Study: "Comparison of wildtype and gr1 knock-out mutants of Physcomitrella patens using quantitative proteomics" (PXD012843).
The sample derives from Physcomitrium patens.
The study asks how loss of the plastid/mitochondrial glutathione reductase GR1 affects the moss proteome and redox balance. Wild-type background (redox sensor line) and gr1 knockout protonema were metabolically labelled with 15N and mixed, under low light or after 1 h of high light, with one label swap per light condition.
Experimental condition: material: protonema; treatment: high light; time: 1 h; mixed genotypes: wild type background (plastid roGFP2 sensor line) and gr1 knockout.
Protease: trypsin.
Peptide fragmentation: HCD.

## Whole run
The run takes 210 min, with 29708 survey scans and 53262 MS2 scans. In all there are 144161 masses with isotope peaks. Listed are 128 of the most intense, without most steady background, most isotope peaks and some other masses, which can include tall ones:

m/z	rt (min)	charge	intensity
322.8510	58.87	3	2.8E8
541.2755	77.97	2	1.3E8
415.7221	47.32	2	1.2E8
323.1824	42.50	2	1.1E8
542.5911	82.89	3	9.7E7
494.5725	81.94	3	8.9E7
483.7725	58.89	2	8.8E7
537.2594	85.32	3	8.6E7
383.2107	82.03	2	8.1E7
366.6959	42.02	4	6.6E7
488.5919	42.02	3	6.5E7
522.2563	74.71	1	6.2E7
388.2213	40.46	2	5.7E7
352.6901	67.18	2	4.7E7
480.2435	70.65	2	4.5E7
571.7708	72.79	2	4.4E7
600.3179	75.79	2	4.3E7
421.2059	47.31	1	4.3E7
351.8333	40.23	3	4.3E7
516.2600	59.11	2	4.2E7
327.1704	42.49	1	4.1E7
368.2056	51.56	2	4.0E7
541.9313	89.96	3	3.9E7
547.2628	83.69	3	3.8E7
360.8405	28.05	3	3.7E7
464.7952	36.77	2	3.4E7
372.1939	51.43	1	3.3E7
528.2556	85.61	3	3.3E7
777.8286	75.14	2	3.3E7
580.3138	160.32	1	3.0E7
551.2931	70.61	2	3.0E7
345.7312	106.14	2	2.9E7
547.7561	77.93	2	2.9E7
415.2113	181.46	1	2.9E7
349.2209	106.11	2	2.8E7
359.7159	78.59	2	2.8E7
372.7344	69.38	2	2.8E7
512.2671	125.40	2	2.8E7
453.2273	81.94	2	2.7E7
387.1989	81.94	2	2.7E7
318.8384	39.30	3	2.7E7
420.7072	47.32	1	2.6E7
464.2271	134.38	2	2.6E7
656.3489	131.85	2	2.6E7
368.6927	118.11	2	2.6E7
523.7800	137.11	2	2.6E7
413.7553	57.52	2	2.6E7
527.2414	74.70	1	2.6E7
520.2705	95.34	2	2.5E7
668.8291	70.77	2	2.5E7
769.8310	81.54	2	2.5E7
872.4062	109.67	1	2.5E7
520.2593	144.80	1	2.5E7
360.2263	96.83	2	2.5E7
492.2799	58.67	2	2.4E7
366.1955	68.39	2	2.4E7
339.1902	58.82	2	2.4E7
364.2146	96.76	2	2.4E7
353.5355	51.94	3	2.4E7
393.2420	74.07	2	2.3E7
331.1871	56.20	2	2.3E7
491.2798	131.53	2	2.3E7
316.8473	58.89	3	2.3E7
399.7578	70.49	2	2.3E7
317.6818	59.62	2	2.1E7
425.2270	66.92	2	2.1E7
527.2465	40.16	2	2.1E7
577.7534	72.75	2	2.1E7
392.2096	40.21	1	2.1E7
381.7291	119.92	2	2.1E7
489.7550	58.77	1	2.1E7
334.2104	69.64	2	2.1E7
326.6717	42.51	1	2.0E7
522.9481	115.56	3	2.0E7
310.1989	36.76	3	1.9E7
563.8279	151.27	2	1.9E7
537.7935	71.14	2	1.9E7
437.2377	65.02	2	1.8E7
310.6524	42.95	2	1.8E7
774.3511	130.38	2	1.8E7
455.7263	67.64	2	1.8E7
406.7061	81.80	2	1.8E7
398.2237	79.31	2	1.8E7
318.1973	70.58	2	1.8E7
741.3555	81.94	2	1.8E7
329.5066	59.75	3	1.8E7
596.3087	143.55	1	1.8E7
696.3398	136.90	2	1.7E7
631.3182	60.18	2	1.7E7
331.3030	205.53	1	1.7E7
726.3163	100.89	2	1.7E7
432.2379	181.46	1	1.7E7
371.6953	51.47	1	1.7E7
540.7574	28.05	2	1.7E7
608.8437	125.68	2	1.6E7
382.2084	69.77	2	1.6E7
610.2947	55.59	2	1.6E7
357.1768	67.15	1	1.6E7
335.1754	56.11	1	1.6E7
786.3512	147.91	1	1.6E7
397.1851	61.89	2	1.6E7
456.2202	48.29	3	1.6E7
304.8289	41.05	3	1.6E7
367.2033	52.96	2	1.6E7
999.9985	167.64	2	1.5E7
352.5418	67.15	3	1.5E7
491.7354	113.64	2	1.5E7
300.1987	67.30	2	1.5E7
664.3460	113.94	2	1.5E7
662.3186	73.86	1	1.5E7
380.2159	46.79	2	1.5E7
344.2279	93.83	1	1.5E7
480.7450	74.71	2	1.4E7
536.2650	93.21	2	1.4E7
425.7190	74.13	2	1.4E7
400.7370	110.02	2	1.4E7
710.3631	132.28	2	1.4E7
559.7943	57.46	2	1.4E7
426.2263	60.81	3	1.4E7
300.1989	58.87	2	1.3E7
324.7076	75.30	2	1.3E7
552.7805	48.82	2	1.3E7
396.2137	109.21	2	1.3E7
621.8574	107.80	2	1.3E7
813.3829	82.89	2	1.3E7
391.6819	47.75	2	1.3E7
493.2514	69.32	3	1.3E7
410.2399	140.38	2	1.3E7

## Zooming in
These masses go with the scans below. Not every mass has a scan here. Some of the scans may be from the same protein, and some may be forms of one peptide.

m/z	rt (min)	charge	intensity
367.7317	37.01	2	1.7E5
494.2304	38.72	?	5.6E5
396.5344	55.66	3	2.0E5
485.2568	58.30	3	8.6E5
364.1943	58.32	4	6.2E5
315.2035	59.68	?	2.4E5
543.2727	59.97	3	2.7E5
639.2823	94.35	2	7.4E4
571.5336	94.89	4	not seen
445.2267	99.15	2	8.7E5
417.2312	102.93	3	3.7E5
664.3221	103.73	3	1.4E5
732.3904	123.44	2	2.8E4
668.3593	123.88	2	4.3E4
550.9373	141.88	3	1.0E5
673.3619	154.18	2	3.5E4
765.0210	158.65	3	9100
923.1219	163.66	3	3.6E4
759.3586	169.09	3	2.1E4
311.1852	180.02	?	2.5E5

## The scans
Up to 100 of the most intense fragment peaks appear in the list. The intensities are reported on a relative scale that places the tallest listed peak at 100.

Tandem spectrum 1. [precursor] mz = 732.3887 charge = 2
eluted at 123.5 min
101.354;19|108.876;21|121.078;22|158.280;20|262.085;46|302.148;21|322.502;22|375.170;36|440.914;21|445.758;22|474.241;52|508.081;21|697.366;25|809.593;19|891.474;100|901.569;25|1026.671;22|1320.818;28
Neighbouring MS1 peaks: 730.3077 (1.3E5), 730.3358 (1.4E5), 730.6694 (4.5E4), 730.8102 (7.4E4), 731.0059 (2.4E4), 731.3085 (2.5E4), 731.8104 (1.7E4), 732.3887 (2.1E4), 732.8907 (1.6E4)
Interpretation: NM[+15.9949]LVVPPGSGIVHQ
Confidence: 0.90
Alternative assignments: none found
What each peak is: 697.366: y7+; 891.474: y9+; 262.085: b2+; 375.170: b3+; 474.241: b4+

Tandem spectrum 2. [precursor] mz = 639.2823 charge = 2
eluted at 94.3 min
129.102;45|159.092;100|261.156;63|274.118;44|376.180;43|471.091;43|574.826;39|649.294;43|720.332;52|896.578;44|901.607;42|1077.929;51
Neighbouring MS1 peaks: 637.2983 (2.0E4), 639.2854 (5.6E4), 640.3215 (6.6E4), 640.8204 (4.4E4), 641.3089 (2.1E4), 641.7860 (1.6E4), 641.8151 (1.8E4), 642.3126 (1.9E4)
Interpretation: QDWQAC[+57.0215]LDNK
Confidence: 0.90
Alternative assignments: none found
What each peak is: 261.156: y2+; 376.180: y3+; 649.294: y5+; 720.332: y6+; 129.102: y1-H2O+; 159.092: immonium W

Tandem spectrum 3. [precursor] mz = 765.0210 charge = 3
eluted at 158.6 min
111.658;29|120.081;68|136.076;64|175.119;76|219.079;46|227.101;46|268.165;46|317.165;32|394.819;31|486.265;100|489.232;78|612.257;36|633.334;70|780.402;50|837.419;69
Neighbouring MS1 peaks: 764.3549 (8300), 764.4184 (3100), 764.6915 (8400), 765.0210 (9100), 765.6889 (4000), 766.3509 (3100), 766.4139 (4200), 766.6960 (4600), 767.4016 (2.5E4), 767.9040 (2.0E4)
Interpretation: ATIANMSPEYGATM[+15.9949]GFFPVDR with an M+2 precursor
Confidence: 0.50
Alternative assignments: ATIANM[+15.9949]SPEYGATMGFFPVDR with an M+2 precursor (prob. 0.25); ATIAN[+0.9840]M[+15.9949]SPEYGATMGFFPVDR with an M+1 precursor (prob. 0.10)
What each peak is under the best match: 175.119: y1+; 486.265: y4+; 633.334: y5+; 780.402: y6+; 837.419: y7+; 268.165: b3-H2O+; 219.079: int MS; 227.101: int PE; 120.081: immonium F; 136.076: immonium Y

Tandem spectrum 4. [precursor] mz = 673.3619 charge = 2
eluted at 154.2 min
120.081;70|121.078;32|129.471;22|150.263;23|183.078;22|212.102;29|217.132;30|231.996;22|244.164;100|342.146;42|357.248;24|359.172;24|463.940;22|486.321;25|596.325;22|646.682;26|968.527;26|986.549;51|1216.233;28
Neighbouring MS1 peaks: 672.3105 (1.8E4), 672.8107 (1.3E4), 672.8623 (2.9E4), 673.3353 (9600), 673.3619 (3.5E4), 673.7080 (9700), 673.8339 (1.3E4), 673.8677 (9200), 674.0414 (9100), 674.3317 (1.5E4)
Interpretation: NPFSNLVTDLPK with an M+1 precursor
Confidence: 0.70
Alternative assignments: none found
What each peak is: 244.164: y2+; 357.248: y3+; 986.549: y9+; 212.102: b2+; 359.172: b3+; 342.146: b3-NH3+; 120.081: immonium F

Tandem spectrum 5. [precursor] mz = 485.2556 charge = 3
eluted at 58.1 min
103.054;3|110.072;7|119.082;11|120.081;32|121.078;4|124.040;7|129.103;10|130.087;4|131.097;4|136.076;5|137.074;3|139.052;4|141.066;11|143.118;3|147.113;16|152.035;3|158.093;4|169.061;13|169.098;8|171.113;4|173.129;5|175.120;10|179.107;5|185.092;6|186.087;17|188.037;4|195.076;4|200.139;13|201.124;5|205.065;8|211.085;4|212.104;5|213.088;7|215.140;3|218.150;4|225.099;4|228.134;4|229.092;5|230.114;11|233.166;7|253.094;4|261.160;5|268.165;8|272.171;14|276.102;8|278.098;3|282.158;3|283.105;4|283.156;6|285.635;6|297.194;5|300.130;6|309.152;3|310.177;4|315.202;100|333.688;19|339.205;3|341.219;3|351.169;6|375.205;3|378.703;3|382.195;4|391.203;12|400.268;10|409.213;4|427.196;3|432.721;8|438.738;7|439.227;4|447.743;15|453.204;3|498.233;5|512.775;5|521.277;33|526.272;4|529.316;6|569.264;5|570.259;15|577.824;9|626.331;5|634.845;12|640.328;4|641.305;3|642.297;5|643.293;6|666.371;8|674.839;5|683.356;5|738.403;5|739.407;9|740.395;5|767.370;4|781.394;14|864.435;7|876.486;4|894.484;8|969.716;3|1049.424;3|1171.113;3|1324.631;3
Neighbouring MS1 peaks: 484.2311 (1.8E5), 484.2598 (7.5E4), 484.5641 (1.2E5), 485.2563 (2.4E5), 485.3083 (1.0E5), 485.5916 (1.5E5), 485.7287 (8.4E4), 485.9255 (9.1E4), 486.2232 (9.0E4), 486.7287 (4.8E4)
Interpretation: ANNLFIDHEKPR
Confidence: 0.99
Alternative assignments: none found
What each peak is: 175.120: y1+; 272.171: y2+; 400.268: y3+; 529.316: y4+; 666.371: y5+; 333.688: y5++; 781.394: y6+; 391.203: y6++; 894.484: y7+; 447.743: y7++; 521.277: y8++; 577.824: y9++; 634.845: y10++; 186.087: b2+; 300.130: b3+; 640.328: b11++; 382.195: y6-H2O++; 876.486: y7-H2O+; 438.738: y7-H2O++; 439.227: y7-NH3++; 626.331: y10-NH3++; 683.356: y11-NH3++; 169.061: b2-NH3+; 283.105: b3-NH3+; 158.093: a2+; 375.205: int NLF; 110.072: immonium H; 120.081: immonium F

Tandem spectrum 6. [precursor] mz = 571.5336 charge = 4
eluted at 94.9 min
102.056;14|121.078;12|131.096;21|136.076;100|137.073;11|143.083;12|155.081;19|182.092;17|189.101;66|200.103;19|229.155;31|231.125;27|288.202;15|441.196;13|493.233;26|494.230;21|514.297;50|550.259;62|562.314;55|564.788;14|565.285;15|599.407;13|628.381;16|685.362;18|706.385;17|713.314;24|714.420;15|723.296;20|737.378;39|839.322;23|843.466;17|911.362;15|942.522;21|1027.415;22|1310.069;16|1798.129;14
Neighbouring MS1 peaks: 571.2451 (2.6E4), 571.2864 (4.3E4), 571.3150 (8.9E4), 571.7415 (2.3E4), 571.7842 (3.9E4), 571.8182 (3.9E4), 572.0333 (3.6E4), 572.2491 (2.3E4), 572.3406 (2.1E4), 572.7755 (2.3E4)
Interpretation: YKAEGHDTIILAGAEYGSGSSR with an M+1 precursor
Confidence: 0.60
Alternative assignments: none found
What each peak is: 493.233: y5+; 550.259: y6+; 713.314: y7+; 564.788: b10++; 685.362: b13++; 200.103: int AGA; 102.056: immonium E; 136.076: immonium Y; 565.285: b10++ isotope

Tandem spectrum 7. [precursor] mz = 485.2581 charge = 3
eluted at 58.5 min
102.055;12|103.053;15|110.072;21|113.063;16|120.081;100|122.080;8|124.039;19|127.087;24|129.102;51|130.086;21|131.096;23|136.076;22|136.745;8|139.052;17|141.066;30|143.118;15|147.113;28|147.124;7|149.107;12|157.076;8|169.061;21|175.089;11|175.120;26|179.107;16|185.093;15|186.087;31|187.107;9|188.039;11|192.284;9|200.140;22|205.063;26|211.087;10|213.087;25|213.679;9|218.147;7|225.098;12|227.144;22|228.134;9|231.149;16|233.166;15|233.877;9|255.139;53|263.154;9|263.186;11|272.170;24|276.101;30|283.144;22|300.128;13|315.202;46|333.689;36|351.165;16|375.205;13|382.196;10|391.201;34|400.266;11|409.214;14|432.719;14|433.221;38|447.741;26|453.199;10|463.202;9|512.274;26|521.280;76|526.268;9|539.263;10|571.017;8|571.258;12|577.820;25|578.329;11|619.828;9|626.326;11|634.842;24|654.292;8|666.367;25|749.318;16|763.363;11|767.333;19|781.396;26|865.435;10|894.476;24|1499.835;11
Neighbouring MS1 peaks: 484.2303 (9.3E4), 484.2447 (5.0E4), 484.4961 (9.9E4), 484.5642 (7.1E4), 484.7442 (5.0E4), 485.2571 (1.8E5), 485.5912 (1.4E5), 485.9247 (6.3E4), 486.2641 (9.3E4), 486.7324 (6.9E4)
Same precursor as scan 5 and at about the same time. Shared peaks include that scan's y5++, y6+, y6++, y7+, y7++, y8++, y9++ and y10++.
Interpretation: ANNLFIDHEKPR
Confidence: 0.99
Alternative assignments: none found
What each peak is: 175.120: y1+; 272.170: y2+; 400.266: y3+; 666.367: y5+; 333.689: y5++; 781.396: y6+; 391.201: y6++; 894.476: y7+; 447.741: y7++; 521.280: y8++; 577.820: y9++; 634.842: y10++; 186.087: b2+; 300.128: b3+; 512.274: y4-NH3+; 382.196: y6-H2O++; 626.326: y10-NH3++; 169.061: b2-NH3+; 375.205: int NLF; 102.055: immonium E; 110.072: immonium H; 120.081: immonium F

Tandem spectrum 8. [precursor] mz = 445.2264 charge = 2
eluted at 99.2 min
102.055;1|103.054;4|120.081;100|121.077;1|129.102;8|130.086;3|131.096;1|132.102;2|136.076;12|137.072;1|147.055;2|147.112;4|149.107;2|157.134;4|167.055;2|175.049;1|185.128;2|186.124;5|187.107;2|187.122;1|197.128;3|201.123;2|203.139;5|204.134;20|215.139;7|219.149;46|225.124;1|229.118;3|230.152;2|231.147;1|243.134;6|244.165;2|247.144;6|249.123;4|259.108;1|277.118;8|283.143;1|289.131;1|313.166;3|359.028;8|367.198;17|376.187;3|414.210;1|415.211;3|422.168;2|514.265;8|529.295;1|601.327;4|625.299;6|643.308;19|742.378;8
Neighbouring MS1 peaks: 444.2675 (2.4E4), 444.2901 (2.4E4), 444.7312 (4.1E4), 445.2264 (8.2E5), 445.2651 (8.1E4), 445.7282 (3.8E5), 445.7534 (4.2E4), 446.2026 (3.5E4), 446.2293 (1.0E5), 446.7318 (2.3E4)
Interpretation: FVEFYGK
Confidence: 0.99
Alternative assignments: none found
What each peak is: 147.112: y1+; 204.134: y2+; 367.198: y3+; 514.265: y4+; 643.308: y5+; 742.378: y6+; 247.144: b2+; 376.187: b3+; 129.102: y1-H2O+; 130.086: y1-NH3+; 186.124: y2-H2O+; 187.107: y2-NH3+; 249.123: y4-NH3++; 625.299: y5-H2O+; 219.149: a2+; 201.123: int VE-CO; 229.118: int VE; 259.108: int EF-H2O; 277.118: int EF; 102.055: immonium E; 120.081: immonium F; 136.076: immonium Y

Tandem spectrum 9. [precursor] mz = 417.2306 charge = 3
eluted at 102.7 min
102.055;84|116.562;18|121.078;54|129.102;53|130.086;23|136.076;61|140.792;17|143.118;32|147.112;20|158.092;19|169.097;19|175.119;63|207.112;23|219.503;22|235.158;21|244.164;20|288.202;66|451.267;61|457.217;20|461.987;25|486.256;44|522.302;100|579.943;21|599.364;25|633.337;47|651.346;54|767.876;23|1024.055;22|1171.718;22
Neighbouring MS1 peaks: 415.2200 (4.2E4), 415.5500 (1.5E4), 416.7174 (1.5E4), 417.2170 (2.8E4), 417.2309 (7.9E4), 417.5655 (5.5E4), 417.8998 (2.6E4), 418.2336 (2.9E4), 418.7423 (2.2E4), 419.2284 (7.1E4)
Interpretation: KVEEIEAYLR
Confidence: 0.99
Alternative assignments: none found
What each peak is: 175.119: y1+; 288.202: y2+; 451.267: y3+; 522.302: y4+; 651.346: y5+; 486.256: b4+; 158.092: y1-NH3+; 633.337: y5-H2O+; 102.055: immonium E; 136.076: immonium Y

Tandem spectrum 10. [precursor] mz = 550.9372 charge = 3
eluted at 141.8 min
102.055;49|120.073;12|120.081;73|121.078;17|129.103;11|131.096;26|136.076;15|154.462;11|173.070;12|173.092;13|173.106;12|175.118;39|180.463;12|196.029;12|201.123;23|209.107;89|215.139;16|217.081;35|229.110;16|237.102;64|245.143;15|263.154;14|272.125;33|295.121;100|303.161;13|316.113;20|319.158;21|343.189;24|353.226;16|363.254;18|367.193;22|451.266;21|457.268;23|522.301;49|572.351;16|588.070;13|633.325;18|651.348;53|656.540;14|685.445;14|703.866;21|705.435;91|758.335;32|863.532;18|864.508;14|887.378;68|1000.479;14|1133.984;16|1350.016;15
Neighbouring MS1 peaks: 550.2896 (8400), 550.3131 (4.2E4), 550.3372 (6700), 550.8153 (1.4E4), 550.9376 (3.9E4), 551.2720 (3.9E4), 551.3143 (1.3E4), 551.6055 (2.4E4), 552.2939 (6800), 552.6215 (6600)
Interpretation: DEERVEEIEAYLR
Confidence: 0.99
Alternative assignments: none found
What each peak is: 175.118: y1+; 451.266: y3+; 522.301: y4+; 651.348: y5+; 703.866: y11++; 758.335: b6+; 887.378: b7+; 633.325: y5-H2O+; 217.081: a2+; 102.055: immonium E; 136.076: immonium Y

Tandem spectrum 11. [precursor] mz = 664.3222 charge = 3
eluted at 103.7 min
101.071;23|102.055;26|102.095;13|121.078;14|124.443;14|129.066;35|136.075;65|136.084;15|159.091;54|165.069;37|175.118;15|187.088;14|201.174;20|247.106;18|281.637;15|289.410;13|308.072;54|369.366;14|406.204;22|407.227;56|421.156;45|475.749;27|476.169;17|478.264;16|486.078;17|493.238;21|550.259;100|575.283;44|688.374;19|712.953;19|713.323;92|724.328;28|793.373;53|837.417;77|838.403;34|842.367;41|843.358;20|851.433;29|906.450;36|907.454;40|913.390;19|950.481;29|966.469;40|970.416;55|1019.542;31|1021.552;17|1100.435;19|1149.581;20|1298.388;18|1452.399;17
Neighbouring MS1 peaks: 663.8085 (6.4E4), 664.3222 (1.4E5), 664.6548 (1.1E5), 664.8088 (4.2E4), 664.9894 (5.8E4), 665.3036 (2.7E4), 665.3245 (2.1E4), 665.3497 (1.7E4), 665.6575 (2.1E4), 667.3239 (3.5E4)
Interpretation: AEGHDTIILAGAEYGSGSSR
Confidence: 0.99
Alternative assignments: none found
What each peak is: 175.118: y1+; 406.204: y4+; 493.238: y5+; 550.259: y6+; 713.323: y7+; 842.367: y8+; 913.390: y9+; 970.416: y10+; 724.328: b7+; 837.417: b8+; 950.481: b9+; 475.749: b9++; 1149.581: b12+; 793.373: b16++; 101.071: int AG-CO; 129.066: int AG; 102.055: immonium E; 136.075: immonium Y

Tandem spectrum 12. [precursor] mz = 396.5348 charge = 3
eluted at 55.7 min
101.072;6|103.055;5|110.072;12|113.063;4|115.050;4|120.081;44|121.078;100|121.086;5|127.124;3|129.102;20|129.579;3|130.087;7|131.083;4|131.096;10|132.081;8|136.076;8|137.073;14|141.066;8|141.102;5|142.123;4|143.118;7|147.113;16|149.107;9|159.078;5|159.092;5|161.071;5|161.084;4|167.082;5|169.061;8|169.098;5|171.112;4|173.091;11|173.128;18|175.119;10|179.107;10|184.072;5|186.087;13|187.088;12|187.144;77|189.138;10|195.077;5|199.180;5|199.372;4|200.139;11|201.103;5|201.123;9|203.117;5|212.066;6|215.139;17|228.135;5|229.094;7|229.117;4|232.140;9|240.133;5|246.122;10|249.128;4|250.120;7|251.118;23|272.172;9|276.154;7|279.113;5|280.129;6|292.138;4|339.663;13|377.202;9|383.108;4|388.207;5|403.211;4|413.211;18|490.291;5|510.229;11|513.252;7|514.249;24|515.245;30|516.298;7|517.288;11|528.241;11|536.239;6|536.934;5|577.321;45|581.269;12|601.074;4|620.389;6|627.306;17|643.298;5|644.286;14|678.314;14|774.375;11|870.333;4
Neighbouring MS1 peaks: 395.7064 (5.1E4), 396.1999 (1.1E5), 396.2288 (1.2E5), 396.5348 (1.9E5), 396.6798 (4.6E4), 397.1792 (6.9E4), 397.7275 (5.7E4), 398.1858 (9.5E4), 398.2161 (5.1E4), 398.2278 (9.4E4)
Interpretation: ANNLFVDHEK with an M+1 precursor
Confidence: 0.95
Alternative assignments: none found
What each peak is: 147.113: y1+; 276.154: y2+; 528.241: y4+; 627.306: y5+; 186.087: b2+; 413.211: b4+; 774.375: b7+; 129.102: y1-H2O+; 130.087: y1-NH3+; 510.229: y4-H2O+; 169.061: b2-NH3+; 110.072: immonium H; 120.081: immonium F; 121.086: immonium F isotope

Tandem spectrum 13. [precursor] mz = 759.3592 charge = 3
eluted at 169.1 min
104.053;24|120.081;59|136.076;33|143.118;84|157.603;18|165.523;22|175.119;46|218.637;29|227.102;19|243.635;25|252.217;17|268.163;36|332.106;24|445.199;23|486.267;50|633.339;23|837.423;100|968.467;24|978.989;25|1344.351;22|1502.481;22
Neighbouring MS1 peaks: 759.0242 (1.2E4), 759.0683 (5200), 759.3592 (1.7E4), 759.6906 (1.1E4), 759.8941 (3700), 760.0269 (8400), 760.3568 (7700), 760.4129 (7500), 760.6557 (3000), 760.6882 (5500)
Interpretation: ATIANMSPEYGATMGFFPVDR with an M+1 precursor
Confidence: 0.90
Alternative assignments: none found
What each peak is: 175.119: y1+; 486.267: y4+; 243.635: y4++; 633.339: y5+; 837.423: y7+; 968.467: y8+; 268.163: b3-H2O+; 227.102: int PE; 104.053: immonium M; 120.081: immonium F; 136.076: immonium Y

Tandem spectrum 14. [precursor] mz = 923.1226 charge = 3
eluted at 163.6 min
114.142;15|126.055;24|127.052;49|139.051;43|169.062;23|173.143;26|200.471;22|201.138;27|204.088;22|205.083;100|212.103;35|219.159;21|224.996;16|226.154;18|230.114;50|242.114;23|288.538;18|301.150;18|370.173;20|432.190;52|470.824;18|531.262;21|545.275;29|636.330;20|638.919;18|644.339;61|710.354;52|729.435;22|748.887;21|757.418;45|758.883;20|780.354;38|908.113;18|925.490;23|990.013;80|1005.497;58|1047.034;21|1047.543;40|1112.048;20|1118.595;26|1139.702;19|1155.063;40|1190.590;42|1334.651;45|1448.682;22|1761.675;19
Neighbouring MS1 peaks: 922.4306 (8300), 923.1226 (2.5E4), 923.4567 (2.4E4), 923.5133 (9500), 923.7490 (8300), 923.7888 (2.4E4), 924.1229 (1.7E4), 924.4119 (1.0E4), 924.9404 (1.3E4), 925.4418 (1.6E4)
Interpretation: ASTQASENPFSSLITDLPKPDGGSYGK
Confidence: 0.90
Alternative assignments: none found
What each peak is: 780.354: y8+; 1005.497: y10+; 1118.595: y11+; 1334.651: y13+; 990.013: y19++; 1047.034: y20++; 1155.063: y22++; 1190.590: y23++; 242.114: b3-H2O+; 370.173: b4-H2O+; 301.150: int TQA; 1047.543: y20++ isotope

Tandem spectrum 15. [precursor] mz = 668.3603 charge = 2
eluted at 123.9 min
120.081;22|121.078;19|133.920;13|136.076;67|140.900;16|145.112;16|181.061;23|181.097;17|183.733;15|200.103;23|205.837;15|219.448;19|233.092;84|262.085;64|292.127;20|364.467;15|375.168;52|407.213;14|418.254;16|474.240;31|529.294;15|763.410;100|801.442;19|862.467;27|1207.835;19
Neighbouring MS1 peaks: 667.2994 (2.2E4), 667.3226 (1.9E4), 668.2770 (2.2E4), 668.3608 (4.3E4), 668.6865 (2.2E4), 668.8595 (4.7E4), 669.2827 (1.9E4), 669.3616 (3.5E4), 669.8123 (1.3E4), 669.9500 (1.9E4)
Relative to scan 1, this peptide measures about 128.06 Da lighter. The peaks in common include scan 1's b2+, b3+ and b4+. Shifted by that mass: that scan's y9+ to 763.410 (y8+ here).
Interpretation: NM[+15.9949]LVVPPGSGIVH
Confidence: 0.75
Alternative assignments: none found
What each peak is: 763.410: y8+; 862.467: y9+; 262.085: b2+; 375.168: b3+; 474.240: b4+

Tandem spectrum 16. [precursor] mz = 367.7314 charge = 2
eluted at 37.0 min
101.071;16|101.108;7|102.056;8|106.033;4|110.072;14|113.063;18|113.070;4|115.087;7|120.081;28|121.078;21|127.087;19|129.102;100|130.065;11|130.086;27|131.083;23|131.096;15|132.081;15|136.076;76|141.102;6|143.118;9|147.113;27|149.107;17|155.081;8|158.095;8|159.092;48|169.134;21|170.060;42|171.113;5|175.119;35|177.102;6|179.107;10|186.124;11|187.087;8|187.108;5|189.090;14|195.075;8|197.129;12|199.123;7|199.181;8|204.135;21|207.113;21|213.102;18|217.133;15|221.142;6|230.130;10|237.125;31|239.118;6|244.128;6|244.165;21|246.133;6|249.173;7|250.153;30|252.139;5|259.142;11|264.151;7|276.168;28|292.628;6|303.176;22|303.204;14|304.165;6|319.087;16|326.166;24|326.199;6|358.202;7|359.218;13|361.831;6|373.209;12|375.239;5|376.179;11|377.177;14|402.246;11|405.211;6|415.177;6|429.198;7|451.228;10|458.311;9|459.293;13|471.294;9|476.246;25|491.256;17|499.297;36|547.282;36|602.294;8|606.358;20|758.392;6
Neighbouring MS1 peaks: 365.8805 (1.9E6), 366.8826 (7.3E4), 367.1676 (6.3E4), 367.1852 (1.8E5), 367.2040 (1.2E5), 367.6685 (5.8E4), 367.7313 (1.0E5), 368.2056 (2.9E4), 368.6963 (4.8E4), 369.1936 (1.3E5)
Interpretation: KFGVVGK
Confidence: 0.95
Alternative assignments: none found
What each peak is: 147.113: y1+; 204.135: y2+; 303.204: y3+; 459.293: y5+; 606.358: y6+; 276.168: b2+; 129.102: y1-H2O+; 130.086: y1-NH3+; 186.124: y2-H2O+; 187.108: y2-NH3+; 259.142: b2-NH3+; 101.108: a1+; 359.218: p-NH3++; 120.081: immonium F

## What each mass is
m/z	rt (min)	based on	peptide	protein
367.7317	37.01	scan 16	KFGVVGK	aconitate hydratase (A0A2K1JEJ8)
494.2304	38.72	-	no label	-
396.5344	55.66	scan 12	ANNLFVDHEK with an M+1 precursor	a variant or close relative of aconitate hydratase (A0A2K1JEJ8)
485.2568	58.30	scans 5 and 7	ANNLFIDHEKPR	aconitate hydratase (A0A2K1JEJ8)
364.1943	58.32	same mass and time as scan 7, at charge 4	ANNLFIDHEKPR	aconitate hydratase (A0A2K1JEJ8)
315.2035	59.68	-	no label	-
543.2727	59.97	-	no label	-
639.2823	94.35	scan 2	QDWQAC[+57.0215]LDNK	a variant or close relative of aconitate hydratase (A0A2K1JEJ8)
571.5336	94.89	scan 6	YKAEGHDTIILAGAEYGSGSSR with an M+1 precursor (uncertain)	a variant or close relative of aconitate hydratase (A0A2K1JEJ8), if the peptide is right
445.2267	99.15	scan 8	FVEFYGK	aconitate hydratase (A0A2K1JEJ8)
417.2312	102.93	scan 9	KVEEIEAYLR	aconitate hydratase (A0A2K1JEJ8)
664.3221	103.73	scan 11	AEGHDTIILAGAEYGSGSSR	a variant or close relative of aconitate hydratase (A0A2K1JEJ8)
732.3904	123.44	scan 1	NM[+15.9949]LVVPPGSGIVHQ	aconitate hydratase (A0A2K1JEJ8)
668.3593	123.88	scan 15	NM[+15.9949]LVVPPGSGIVH (uncertain)	aconitate hydratase (A0A2K1JEJ8), if the peptide is right
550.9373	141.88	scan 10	DEERVEEIEAYLR	a variant or close relative of aconitate hydratase (A0A2K1JEJ8)
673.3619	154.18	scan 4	NPFSNLVTDLPK with an M+1 precursor (uncertain)	a variant or close relative of aconitate hydratase (A0A2K1JEJ8), if the peptide is right
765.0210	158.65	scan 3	ATIANMSPEYGATM[+15.9949]GFFPVDR with an M+2 precursor (modification uncertain)	aconitate hydratase (A0A2K1JEJ8)
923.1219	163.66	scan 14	ASTQASENPFSSLITDLPKPDGGSYGK	aconitate hydratase (A0A2K1JEJ8)
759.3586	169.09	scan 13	ATIANMSPEYGATMGFFPVDR with an M+1 precursor	aconitate hydratase (A0A2K1JEJ8)
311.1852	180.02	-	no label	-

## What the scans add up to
- Scans 1, 2, 3, 5, 7, 8, 9, 10, 11, 12, 13, 14 and 16: 11 peptides of aconitate hydratase (LOC112292402, A0A2K1JEJ8) or of its close relatives. Scans 4, 6 and 15 may belong here too.